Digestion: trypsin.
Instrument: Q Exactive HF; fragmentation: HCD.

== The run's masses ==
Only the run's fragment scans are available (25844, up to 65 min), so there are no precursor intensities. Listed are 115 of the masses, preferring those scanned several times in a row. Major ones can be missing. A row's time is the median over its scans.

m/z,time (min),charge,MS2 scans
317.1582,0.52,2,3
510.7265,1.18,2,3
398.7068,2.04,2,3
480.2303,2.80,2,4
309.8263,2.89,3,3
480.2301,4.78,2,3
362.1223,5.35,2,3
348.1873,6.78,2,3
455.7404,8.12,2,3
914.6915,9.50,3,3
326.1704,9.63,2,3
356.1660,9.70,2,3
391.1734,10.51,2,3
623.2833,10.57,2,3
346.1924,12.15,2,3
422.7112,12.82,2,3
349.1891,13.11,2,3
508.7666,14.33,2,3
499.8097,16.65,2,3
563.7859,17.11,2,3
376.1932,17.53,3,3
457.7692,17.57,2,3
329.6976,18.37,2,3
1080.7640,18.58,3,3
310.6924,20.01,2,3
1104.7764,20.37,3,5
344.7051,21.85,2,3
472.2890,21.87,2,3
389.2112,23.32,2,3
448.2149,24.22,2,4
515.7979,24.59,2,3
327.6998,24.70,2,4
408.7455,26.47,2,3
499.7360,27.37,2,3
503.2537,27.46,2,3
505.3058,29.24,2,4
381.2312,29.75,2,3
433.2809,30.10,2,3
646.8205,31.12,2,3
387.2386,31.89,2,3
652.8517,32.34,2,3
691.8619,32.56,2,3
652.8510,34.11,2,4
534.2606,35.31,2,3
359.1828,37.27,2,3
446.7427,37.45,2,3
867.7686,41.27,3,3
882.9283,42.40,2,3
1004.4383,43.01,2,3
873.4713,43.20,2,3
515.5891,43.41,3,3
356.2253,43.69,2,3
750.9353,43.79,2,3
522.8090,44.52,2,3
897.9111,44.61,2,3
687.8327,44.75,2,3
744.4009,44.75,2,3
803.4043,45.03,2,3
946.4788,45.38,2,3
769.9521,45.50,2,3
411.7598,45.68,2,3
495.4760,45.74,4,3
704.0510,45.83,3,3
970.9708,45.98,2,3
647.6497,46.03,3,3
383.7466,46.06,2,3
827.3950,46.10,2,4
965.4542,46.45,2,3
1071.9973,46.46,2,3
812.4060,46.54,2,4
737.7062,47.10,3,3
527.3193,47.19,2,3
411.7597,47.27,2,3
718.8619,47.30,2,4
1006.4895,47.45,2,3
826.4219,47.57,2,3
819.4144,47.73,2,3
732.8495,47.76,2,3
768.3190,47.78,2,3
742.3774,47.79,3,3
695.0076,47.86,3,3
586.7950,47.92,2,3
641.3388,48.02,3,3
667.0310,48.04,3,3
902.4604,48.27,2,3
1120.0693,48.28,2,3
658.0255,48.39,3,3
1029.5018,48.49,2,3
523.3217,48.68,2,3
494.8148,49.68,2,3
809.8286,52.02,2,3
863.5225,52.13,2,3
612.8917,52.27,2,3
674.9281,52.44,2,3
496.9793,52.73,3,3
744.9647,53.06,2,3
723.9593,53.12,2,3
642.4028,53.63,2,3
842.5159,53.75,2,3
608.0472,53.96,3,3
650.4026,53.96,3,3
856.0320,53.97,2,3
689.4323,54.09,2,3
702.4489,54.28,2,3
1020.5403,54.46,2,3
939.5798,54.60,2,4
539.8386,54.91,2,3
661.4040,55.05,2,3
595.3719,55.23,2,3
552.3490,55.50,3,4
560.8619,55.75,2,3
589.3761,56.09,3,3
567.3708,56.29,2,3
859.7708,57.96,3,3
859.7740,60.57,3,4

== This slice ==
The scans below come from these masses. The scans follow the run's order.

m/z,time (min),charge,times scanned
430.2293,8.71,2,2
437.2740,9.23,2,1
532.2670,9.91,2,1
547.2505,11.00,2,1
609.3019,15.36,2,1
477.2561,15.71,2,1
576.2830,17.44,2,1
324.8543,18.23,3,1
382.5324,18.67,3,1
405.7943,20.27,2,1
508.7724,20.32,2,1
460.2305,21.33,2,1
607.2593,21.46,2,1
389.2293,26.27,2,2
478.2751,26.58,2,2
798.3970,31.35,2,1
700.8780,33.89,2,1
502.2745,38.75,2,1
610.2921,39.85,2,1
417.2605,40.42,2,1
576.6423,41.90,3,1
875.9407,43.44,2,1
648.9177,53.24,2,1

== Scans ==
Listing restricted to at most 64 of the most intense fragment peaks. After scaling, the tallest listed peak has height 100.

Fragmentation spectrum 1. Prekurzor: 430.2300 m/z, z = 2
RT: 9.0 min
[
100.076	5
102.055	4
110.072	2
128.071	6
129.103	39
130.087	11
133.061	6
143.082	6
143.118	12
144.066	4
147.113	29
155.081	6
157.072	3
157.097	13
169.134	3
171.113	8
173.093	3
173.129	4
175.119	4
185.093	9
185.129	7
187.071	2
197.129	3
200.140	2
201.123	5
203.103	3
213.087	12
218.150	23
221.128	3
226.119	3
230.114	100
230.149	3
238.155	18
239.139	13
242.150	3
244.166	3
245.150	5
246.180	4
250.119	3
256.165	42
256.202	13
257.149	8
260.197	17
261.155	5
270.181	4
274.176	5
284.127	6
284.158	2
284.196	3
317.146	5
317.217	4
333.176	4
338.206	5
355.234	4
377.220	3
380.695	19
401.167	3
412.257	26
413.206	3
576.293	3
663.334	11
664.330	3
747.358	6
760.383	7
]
Assignment: VPSSEVNK (probable, 95%)
Peak annotations: y1 = 147.113 | y2 = 261.155 | y5 = 576.293 | y6 = 663.334 | y7 = 760.383 | y7^2 = 380.695 | b2 = 197.129 | b3 = 284.158 | y1-18 = 129.103 | y1-17 = 130.087 | a2 = 169.134 | a3 = 256.165 | internal PSSE = 401.167 | imm(E) = 102.055

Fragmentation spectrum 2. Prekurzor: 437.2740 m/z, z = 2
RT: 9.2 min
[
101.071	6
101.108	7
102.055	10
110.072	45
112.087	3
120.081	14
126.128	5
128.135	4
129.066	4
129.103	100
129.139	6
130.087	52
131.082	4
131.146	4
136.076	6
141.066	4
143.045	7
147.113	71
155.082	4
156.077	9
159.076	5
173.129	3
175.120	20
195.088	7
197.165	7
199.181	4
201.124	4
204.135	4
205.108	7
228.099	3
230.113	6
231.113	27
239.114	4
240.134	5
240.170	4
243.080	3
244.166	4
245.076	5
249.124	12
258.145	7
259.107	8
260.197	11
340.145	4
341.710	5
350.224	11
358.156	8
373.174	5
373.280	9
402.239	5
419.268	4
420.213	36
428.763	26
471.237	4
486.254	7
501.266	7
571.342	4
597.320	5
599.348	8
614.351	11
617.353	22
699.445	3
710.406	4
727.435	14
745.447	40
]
Assignment: KKEDLLK (confident, 98%)
Peak annotations: y1 = 147.113 | y2 = 260.197 | y3 = 373.280 | y5 = 617.353 | y6 = 745.447 | b4 = 501.266 | b5 = 614.351 | b6 = 727.435 | y1-18 = 129.103 | y1-17 = 130.087 | b2-17 = 240.170 | b5-17 = 597.320 | b6-17 = 710.406 | a1 = 101.108 | a6 = 699.445 | p-17^2 = 428.763 | internal KED = 373.174 | internal KEDL = 486.254 | imm(E) = 102.055

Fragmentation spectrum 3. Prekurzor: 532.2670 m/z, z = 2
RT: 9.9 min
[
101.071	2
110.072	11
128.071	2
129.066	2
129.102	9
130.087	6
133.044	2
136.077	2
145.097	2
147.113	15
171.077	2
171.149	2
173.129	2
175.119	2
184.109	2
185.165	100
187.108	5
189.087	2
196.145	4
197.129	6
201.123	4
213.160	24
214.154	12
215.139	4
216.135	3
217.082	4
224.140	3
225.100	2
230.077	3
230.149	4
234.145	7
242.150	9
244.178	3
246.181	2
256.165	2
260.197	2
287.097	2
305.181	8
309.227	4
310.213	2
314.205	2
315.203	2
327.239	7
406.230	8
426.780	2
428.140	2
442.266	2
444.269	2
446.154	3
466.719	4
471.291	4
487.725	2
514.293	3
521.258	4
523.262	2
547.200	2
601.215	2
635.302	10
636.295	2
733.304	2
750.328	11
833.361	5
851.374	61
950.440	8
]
Assignment: LVTDNDTASK (confident, 99%)
Peak annotations: y1 = 147.113 | y2 = 234.145 | y3 = 305.181 | y4 = 406.230 | y5 = 521.258 | y6 = 635.302 | y7 = 750.328 | y8 = 851.374 | y9 = 950.440 | b2 = 213.160 | b3 = 314.205 | y1-18 = 129.102 | y1-17 = 130.087 | y2-18 = 216.135 | y7-17 = 733.304 | y8-18 = 833.361 | y9-18^2 = 466.719 | a2 = 185.165 | p-18^2 = 523.262 | internal VT-28 = 173.129 | internal TD-28 = 189.087 | internal VT = 201.123 | internal TD = 217.082 | internal DN = 230.077 | internal TDND = 446.154

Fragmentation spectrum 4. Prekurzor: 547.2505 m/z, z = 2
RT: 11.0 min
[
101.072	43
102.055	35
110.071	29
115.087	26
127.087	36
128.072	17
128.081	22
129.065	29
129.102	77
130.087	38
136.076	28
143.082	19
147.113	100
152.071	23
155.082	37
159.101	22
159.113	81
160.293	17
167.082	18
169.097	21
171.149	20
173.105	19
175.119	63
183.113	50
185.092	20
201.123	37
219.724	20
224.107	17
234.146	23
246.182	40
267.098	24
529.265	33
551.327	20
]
Assignment: unidentified

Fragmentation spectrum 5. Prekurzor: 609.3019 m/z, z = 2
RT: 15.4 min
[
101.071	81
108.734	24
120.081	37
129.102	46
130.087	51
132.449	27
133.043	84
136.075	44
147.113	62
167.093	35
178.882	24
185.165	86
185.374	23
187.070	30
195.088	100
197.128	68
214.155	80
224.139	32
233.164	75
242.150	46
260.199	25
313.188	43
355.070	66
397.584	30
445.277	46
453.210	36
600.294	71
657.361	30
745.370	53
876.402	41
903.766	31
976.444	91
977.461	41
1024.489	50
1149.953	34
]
Assignment: QLAC[Carbamidomethyl]GQDGQLK (confident, 99%)
Peak annotations: y1 = 147.113 | y2 = 260.199 | y4 = 445.277 | y8^2 = 453.210 | y9 = 976.444 | b2 = 242.150 | b3 = 313.188 | y1-18 = 129.102 | y1-17 = 130.087 | b2-18 = 224.139 | a1 = 101.071 | a2 = 214.155 | p-18^2 = 600.294 | imm(C(cam)) = 133.043

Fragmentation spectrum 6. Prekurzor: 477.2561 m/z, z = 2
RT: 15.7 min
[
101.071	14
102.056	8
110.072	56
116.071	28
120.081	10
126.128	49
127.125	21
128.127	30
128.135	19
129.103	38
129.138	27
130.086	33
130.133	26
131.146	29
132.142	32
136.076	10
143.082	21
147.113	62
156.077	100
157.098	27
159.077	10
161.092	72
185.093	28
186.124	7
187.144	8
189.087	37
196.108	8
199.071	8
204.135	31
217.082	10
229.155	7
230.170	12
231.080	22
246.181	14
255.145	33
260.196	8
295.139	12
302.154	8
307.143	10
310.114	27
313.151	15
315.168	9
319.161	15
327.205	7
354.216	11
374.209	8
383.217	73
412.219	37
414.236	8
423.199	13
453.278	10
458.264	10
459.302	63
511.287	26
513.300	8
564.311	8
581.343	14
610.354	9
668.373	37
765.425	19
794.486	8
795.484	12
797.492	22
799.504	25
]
Assignment: TSPSQVVVH (confident, 99%)
Peak annotations: y1 = 156.077 | y2 = 255.145 | y3 = 354.216 | y4 = 453.278 | y5 = 581.343 | y6 = 668.373 | y7 = 765.425 | y7^2 = 383.217 | b2 = 189.087 | y5-17 = 564.311 | y7-18^2 = 374.209 | a2 = 161.092 | internal PSQ-18 = 295.139 | internal PSQ = 313.151 | internal SQV = 315.168 | internal QVV = 327.205 | internal PSQV = 412.219 | internal SQVV = 414.236 | internal PSQVV = 511.287 | internal PSQVVV = 610.354 | imm(Q) = 101.071 | imm(H) = 110.072

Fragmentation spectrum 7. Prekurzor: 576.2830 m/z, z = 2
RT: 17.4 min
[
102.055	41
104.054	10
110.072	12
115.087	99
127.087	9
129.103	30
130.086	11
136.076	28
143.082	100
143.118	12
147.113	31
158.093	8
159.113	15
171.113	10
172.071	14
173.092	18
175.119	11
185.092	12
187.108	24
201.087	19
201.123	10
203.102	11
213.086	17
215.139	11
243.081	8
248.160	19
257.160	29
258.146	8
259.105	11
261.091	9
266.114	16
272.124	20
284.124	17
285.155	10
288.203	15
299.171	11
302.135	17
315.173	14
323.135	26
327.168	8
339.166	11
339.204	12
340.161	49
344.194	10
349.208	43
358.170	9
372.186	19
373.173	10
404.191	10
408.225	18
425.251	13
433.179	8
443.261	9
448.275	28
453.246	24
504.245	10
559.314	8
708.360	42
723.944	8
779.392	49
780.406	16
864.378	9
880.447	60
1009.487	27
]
Assignment: AAETAMEVTTK (confident, 99%)
Peak annotations: y1 = 147.113 | y2 = 248.160 | y3 = 349.208 | y4 = 448.275 | y6 = 708.360 | y7 = 779.392 | y8 = 880.447 | y9 = 1009.487 | b2 = 143.082 | b3 = 272.124 | b4 = 373.173 | y1-18 = 129.103 | y1-17 = 130.086 | y5-18 = 559.314 | a2 = 115.087 | internal TA = 173.092 | internal TT-18 = 185.092 | internal AE = 201.087 | internal VT = 201.123 | internal TT = 203.102 | internal ME-18 = 243.081 | internal ME = 261.091 | internal AET-18 = 284.124 | internal AET = 302.135 | internal ETAM = 433.179 | imm(E) = 102.055 | imm(M) = 104.054

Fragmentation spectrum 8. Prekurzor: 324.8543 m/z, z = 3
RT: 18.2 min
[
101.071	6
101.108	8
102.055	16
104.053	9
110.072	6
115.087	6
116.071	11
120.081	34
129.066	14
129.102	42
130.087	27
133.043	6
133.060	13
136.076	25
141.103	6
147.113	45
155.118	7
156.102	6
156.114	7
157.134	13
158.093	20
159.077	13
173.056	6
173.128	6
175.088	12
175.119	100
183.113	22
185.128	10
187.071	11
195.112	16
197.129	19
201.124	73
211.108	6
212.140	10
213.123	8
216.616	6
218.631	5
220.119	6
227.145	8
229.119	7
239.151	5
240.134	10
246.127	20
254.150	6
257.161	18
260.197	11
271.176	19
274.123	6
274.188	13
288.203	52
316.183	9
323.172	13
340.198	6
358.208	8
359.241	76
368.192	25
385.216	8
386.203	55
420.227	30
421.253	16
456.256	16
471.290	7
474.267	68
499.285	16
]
Assignment: KGAEIDALR (confident, 99%)
Peak annotations: y1 = 175.119 | y2 = 288.203 | y3 = 359.241 | y4 = 474.267 | b3 = 257.161 | b4 = 386.203 | b5 = 499.285 | y1-17 = 158.093 | y2-17 = 271.176 | y4-18 = 456.256 | y7-18^2 = 385.216 | b3-18 = 239.151 | b3-17 = 240.134 | b3-18^2 = 120.081 | b4-18 = 368.192 | a1 = 101.108 | a4 = 358.208 | a5 = 471.290 | internal GA-28 = 101.071 | internal GA = 129.066 | internal AL-28 = 157.134 | internal DA-28 = 159.077 | internal AL = 185.128 | internal DA = 187.071 | internal ID-28 = 201.124 | internal ID = 229.119 | imm(E) = 102.055

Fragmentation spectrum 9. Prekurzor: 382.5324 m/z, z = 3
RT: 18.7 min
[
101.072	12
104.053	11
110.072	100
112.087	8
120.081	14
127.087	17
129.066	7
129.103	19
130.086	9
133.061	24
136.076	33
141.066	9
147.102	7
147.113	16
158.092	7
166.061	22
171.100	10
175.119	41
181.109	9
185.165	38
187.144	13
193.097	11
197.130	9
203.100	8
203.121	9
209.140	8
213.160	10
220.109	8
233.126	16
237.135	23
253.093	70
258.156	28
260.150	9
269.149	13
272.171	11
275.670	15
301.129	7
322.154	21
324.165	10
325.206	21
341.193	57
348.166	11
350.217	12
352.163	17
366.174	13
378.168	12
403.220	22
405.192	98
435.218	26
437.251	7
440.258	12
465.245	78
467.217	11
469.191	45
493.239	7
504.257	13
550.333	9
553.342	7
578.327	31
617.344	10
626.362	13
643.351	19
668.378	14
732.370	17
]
Assignment: LVHDLVM[Oxidation]M[Oxidation]R (confident, 99%)
Peak annotations: y1 = 175.119 | y2 = 322.154 | y3 = 469.191 | y7^2 = 467.217 | b2 = 213.160 | b3 = 350.217 | b4 = 465.245 | b4^2 = 233.126 | b5 = 578.327 | y1-17 = 158.092 | y2-64 = 258.156 | y3-64 = 405.192 | y4-64 = 504.257 | y5-64 = 617.344 | y6-64 = 732.370 | y7-64^2 = 435.218 | a2 = 185.165 | a4 = 437.251 | a5 = 550.333 | internal VHD = 352.163 | internal HDL = 366.174 | imm(M) = 104.053 | imm(H) = 110.072 | imm(R-17) = 112.087

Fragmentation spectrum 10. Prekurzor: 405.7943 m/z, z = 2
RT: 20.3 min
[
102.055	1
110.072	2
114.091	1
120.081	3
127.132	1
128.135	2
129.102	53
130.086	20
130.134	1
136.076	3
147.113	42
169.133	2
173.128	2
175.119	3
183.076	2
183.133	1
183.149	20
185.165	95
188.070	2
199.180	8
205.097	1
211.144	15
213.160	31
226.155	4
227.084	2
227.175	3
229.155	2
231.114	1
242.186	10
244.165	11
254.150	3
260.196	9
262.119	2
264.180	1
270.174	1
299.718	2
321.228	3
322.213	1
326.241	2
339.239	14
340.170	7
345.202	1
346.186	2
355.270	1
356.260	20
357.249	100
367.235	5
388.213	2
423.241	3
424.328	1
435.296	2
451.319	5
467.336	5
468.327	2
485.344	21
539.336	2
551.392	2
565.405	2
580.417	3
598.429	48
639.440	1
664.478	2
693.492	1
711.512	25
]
Assignment: VLLKPIK (probable, 95%)
Peak annotations: y1 = 147.113 | y2 = 260.196 | y3 = 357.249 | y4 = 485.344 | y5 = 598.429 | y5^2 = 299.718 | y6 = 711.512 | y6^2 = 356.260 | b2 = 213.160 | b3 = 326.241 | b5 = 551.392 | b6 = 664.478 | y1-18 = 129.102 | y1-17 = 130.086 | y2-18 = 242.186 | y3-18 = 339.239 | y4-18 = 467.336 | a2 = 185.165 | internal PI-28 = 183.149 | internal LL-28 = 199.180 | internal PI = 211.144 | internal KP = 226.155 | internal LL = 227.175 | internal LLK = 355.270

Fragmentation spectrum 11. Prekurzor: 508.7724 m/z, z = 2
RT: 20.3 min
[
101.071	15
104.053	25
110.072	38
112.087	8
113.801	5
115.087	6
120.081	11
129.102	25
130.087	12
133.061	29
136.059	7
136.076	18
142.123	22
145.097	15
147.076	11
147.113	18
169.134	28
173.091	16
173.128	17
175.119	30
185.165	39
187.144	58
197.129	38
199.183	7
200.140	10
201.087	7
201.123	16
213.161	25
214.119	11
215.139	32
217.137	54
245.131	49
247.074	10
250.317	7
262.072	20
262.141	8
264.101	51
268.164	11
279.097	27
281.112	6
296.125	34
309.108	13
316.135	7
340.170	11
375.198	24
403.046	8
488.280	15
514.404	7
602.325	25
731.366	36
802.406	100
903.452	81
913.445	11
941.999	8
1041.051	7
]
Assignment: ITAENIAER (confident, 99%)
Peak annotations: y1 = 175.119 | y3 = 375.198 | y4 = 488.280 | y5 = 602.325 | y6 = 731.366 | y7 = 802.406 | y8 = 903.452 | b2 = 215.139 | b2-18 = 197.129 | b3-18 = 268.164 | a2 = 187.144 | imm(R-17) = 112.087

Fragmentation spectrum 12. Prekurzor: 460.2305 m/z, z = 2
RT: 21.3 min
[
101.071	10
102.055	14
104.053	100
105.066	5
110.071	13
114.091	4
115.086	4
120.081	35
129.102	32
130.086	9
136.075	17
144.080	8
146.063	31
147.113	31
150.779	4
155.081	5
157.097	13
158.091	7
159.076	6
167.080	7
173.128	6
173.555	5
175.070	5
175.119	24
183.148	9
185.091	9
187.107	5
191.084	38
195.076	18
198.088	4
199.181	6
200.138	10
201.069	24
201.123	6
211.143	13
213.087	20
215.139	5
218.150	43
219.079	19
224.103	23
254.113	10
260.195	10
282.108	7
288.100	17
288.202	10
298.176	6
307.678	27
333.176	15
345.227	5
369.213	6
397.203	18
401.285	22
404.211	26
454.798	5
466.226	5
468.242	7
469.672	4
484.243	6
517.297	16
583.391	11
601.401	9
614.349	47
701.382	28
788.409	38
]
Assignment: MSSPLADAK (confident, 99%)
Peak annotations: y1 = 147.113 | y2 = 218.150 | y3 = 333.176 | y4 = 404.211 | y5 = 517.297 | y6 = 614.349 | y6^2 = 307.678 | y7 = 701.382 | y8 = 788.409 | b2 = 219.079 | y1-18 = 129.102 | y1-17 = 130.086 | y2-18 = 200.138 | y2-17 = 201.123 | b2-18 = 201.069 | b3-18 = 288.100 | a2 = 191.084 | internal SP-28 = 157.097 | internal SP-18 = 167.080 | internal SS = 175.070 | internal PL-28 = 183.148 | internal SP = 185.091 | internal PL = 211.143 | internal SPL = 298.176 | internal SPLA = 369.213 | internal PLADA = 468.242 | imm(M) = 104.053

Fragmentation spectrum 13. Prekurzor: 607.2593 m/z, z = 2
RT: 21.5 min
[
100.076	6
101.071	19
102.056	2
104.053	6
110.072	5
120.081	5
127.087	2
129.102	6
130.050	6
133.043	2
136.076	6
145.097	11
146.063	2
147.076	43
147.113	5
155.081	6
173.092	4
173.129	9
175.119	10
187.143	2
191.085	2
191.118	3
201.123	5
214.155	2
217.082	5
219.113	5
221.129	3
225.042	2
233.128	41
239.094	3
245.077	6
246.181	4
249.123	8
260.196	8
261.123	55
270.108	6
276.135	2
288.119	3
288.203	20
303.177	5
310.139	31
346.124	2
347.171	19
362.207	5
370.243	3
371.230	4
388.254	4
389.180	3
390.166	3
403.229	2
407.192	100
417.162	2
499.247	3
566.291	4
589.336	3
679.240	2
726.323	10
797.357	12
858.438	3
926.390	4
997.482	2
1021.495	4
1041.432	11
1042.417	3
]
Assignment: ATDEAC[Carbamidomethyl]YDIR (confident, 99%)
Peak annotations: y1 = 175.119 | y2 = 288.203 | y3 = 403.229 | y4 = 566.291 | y5 = 726.323 | y6 = 797.357 | y8 = 1041.432 | b2 = 173.092 | b3 = 288.119 | b4 = 417.162 | b2-18 = 155.081 | b3-18 = 270.108 | a2 = 145.097 | imm(E) = 102.056 | imm(C(cam)) = 133.043 | imm(Y) = 136.076

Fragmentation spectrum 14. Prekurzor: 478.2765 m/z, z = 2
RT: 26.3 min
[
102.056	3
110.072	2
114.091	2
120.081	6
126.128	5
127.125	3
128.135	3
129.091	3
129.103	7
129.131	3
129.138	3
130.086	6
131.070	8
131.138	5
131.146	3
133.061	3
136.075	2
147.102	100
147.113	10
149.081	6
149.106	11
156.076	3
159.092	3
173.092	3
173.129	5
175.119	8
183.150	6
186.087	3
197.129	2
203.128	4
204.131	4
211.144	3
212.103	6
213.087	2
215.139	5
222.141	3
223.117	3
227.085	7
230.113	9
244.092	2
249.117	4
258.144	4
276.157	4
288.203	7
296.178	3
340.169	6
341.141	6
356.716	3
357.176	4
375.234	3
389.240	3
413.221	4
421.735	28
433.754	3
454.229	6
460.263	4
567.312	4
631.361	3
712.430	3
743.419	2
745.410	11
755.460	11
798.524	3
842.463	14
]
Assignment: IPNELIEK (confident, 99%)
Peak annotations: y1 = 147.113 | y2 = 276.157 | y3 = 389.240 | y5 = 631.361 | y6 = 745.410 | y7 = 842.463 | y7^2 = 421.735 | b2 = 211.144 | b4 = 454.229 | b5 = 567.312 | y1-18 = 129.103 | y1-17 = 130.086 | y2-18 = 258.144 | y7-17^2 = 413.221 | a2 = 183.150 | internal NEL = 357.176 | imm(E) = 102.056

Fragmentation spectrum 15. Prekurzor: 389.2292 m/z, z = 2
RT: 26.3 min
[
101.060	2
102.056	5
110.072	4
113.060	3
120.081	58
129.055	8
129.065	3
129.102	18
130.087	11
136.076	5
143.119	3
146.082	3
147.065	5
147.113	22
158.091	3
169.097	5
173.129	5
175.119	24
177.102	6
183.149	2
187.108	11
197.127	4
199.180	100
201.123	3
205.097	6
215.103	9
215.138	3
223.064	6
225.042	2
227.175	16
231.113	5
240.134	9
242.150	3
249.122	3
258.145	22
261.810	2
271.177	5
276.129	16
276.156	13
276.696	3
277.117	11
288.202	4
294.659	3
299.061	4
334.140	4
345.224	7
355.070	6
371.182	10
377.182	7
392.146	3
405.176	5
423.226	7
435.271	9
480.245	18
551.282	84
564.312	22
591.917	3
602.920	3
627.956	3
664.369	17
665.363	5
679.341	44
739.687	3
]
Assignment: LIAGFEK (confident, 99%)
Peak annotations: y1 = 147.113 | y2 = 276.156 | y3 = 423.226 | y4 = 480.245 | y5 = 551.282 | y6 = 664.369 | b2 = 227.175 | y1-18 = 129.102 | y1-17 = 130.087 | y2-18 = 258.145 | a2 = 199.180 | internal AG = 129.065 | internal GF-28 = 177.102 | internal GF = 205.097 | internal IAG = 242.150 | internal FE-28 = 249.122 | internal FE = 277.117 | internal GFE = 334.140 | internal AGFE = 405.176 | imm(E) = 102.056 | imm(F) = 120.081

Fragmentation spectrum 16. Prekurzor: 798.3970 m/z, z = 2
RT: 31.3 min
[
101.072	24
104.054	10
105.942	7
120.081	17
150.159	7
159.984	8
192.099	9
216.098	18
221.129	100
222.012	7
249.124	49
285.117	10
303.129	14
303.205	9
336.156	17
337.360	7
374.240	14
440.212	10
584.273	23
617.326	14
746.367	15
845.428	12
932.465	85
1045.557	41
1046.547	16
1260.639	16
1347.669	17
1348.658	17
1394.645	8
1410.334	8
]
Assignment: TFSSQISVENEAGVK (confident, 99%)
Peak annotations: y3 = 303.205 | y4 = 374.240 | y6 = 617.326 | y7 = 746.367 | y8 = 845.428 | y9 = 932.465 | y10 = 1045.557 | y12 = 1260.639 | y13 = 1347.669 | b2 = 249.124 | b3 = 336.156 | a2 = 221.129 | internal SQ = 216.098 | internal SSQ-18 = 285.117 | internal SSQ = 303.129 | imm(Q) = 101.072 | imm(F) = 120.081

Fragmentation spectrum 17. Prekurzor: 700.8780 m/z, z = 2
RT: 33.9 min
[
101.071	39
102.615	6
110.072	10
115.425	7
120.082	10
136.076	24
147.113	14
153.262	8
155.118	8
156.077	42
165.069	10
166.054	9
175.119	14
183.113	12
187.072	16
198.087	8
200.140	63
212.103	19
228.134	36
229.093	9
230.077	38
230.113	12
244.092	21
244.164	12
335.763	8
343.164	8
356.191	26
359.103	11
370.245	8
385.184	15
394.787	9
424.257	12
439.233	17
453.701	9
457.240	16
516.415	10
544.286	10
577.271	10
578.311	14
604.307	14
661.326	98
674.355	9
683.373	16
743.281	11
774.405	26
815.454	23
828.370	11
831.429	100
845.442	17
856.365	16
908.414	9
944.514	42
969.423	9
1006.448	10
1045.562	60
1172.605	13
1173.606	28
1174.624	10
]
Assignment: NLQTLGIGGGEVSR (confident, 99%)
Peak annotations: y1 = 175.119 | y6 = 604.307 | y7 = 661.326 | y8 = 774.405 | y9 = 831.429 | y10 = 944.514 | y11 = 1045.562 | y12 = 1173.606 | b2 = 228.134 | b3 = 356.191 | b4 = 457.240 | y12-18^2 = 578.311 | b4-18 = 439.233 | a2 = 200.140 | internal GE = 187.072 | internal QT-18 = 212.103 | internal QT = 230.113 | internal GGE = 244.092 | imm(Q) = 101.071

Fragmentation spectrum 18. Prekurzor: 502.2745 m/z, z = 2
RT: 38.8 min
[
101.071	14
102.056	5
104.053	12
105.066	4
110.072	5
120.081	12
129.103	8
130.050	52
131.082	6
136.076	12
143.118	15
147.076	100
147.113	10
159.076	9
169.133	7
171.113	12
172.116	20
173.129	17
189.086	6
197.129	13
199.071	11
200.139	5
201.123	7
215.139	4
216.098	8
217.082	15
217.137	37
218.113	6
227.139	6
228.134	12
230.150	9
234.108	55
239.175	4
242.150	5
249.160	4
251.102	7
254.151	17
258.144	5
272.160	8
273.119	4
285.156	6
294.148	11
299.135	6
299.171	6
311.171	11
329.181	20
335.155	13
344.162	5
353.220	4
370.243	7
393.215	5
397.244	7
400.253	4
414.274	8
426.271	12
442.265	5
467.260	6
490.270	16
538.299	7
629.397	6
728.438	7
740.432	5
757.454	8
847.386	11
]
Assignment: ASLGLGGITSQ (confident, 99%)
Peak annotations: y1 = 147.076 | y2 = 234.108 | y3 = 335.155 | b2 = 159.076 | b3 = 272.160 | b4 = 329.181 | b5 = 442.265 | y1-17 = 130.050 | y2-18 = 216.098 | y2-17 = 217.082 | b3-18 = 254.151 | b4-18 = 311.171 | b7-18 = 538.299 | a2 = 131.082 | a5 = 414.274 | internal LG-28 = 143.118 | internal LG = 171.113 | internal SL-28 = 173.129 | internal TS = 189.086 | internal IT-18 = 197.129 | internal SL = 201.123 | internal IT = 215.139 | internal GLG = 228.134 | internal SLG = 258.144 | internal GLGG = 285.156 | imm(Q) = 101.071

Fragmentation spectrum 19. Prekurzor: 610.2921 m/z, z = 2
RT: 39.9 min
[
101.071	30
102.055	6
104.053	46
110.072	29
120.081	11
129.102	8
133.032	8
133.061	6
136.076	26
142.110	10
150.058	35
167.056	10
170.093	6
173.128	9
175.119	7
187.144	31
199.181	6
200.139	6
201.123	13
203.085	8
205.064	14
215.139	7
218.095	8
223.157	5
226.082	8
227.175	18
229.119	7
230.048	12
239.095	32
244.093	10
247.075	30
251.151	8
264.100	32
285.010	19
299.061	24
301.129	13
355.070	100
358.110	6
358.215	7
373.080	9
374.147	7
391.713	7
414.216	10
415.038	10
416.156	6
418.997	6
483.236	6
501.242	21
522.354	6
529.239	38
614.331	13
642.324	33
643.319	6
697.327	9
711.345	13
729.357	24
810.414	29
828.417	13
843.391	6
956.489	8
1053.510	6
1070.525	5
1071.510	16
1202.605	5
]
Assignment: LDYHISVQNM (confident, 99%)
Peak annotations: y1 = 150.058 | y2 = 264.100 | b2 = 229.119 | b4 = 529.239 | b5 = 642.324 | b6 = 729.357 | b7 = 828.417 | b8 = 956.489 | b9 = 1070.525 | y2-17 = 247.075 | y3-18 = 374.147 | b6-18 = 711.345 | b7-18 = 810.414 | b9-17 = 1053.510 | a2 = 201.123 | a4 = 501.242 | a5 = 614.331 | internal YHI = 414.216 | internal DYH = 416.156 | imm(Q) = 101.071 | imm(M) = 104.053 | imm(H) = 110.072 | imm(Y) = 136.076

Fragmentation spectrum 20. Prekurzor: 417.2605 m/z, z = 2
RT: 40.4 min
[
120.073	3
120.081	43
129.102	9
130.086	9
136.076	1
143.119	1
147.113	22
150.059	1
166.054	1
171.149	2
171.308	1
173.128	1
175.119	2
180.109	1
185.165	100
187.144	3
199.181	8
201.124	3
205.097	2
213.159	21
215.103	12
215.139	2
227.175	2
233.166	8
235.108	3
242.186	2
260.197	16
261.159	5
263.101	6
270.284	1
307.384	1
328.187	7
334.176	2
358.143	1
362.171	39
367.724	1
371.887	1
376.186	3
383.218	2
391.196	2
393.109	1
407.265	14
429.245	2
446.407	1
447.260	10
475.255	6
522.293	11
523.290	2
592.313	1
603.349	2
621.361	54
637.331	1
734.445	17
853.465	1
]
Assignment: VIVDFIK (confident, 99%)
Peak annotations: y1 = 147.113 | y2 = 260.197 | y3 = 407.265 | y4 = 522.293 | y5 = 621.361 | y6 = 734.445 | y6^2 = 367.724 | b2 = 213.159 | y1-18 = 129.102 | y1-17 = 130.086 | y2-18 = 242.186 | y5-18 = 603.349 | a2 = 185.165 | internal VD = 215.103 | internal FI-28 = 233.166 | internal DF-28 = 235.108 | internal FI = 261.159 | internal DF = 263.101 | internal IVD = 328.187 | internal VDF = 362.171 | internal DFI = 376.186 | internal IVDF = 475.255 | imm(F) = 120.081

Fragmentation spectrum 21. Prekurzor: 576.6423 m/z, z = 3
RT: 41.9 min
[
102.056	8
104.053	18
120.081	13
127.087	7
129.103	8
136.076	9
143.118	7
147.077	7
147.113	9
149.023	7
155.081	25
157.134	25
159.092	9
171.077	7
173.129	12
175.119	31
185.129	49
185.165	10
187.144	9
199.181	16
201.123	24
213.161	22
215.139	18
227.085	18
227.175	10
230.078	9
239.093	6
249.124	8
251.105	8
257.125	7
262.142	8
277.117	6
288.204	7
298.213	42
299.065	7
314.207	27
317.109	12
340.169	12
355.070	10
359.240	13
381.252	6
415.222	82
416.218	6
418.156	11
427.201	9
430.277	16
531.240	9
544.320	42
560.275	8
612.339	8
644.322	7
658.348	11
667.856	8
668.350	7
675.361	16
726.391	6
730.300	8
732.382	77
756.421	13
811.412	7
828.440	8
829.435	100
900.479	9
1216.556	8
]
Assignment: LAILTSGGDAPGMNAAIR (confident, 99%)
Peak annotations: y1 = 175.119 | y2 = 288.204 | y3 = 359.240 | y4 = 430.277 | y5 = 544.320 | y6 = 675.361 | y7 = 732.382 | y8 = 829.435 | y8^2 = 415.222 | y9 = 900.479 | b2 = 185.129 | b3 = 298.213 | b9 = 828.440 | a2 = 157.134 | internal PG-28 = 127.087 | internal PG = 155.081 | internal LT-28 = 187.144 | internal IL-28 = 199.181 | internal LT = 215.139 | internal IL = 227.175 | internal GGD = 230.078 | internal NAA = 257.125 | internal SGGD = 317.109 | imm(M) = 104.053

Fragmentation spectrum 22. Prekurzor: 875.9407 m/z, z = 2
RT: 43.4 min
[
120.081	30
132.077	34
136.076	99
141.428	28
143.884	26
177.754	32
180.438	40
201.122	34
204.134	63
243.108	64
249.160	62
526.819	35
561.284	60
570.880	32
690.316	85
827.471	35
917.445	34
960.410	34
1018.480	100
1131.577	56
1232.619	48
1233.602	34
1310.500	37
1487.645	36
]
Assignment: LYNQTITNIGNEWGK (probable, 90%)
Peak annotations: y2 = 204.134 | y6 = 690.316 | y8 = 917.445 | y9 = 1018.480 | y10 = 1131.577 | b11 = 1232.619 | a2 = 249.160 | internal NQ = 243.108 | imm(Y) = 136.076

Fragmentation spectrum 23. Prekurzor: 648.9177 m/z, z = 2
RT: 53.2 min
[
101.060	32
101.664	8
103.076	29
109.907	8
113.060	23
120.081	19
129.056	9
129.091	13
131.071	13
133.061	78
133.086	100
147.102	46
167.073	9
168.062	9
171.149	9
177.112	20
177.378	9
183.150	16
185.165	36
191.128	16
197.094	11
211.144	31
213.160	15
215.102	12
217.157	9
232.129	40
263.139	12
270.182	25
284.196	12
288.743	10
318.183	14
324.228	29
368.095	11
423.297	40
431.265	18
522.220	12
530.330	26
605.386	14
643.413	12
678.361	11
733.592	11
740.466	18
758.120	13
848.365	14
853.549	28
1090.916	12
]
Assignment: VLGLFIPLIVVN (confident, 99%)
Peak annotations: y1 = 133.061 | y2 = 232.129 | b2 = 213.160 | b3 = 270.182 | b5 = 530.330 | b6 = 643.413 | b7 = 740.466 | b8 = 853.549 | y2-17 = 215.102 | a2 = 185.165 | internal LGL = 284.196 | internal GLF = 318.183 | internal IPL = 324.228 | internal PLIV = 423.297 | internal LGLF = 431.265 | imm(F) = 120.081

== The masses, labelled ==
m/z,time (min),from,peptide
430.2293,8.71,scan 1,VPSSEVNK
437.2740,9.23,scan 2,KKEDLLK
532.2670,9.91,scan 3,LVTDNDTASK
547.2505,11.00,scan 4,no label
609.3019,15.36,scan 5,QLAC[Carbamidomethyl]GQDGQLK
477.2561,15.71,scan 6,TSPSQVVVH
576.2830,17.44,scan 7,AAETAMEVTTK
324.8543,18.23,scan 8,KGAEIDALR
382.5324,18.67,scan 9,LVHDLVM[Oxidation]M[Oxidation]R
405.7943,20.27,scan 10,VLLKPIK
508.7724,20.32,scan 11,ITAENIAER
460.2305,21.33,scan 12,MSSPLADAK
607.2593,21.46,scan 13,ATDEAC[Carbamidomethyl]YDIR
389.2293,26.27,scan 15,LIAGFEK
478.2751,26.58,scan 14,IPNELIEK
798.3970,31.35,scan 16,TFSSQISVENEAGVK
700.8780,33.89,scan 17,NLQTLGIGGGEVSR
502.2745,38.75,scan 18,ASLGLGGITSQ
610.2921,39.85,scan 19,LDYHISVQNM
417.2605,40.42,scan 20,VIVDFIK
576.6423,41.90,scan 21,LAILTSGGDAPGMNAAIR
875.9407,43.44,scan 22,LYNQTITNIGNEWGK
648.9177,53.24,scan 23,VLGLFIPLIVVN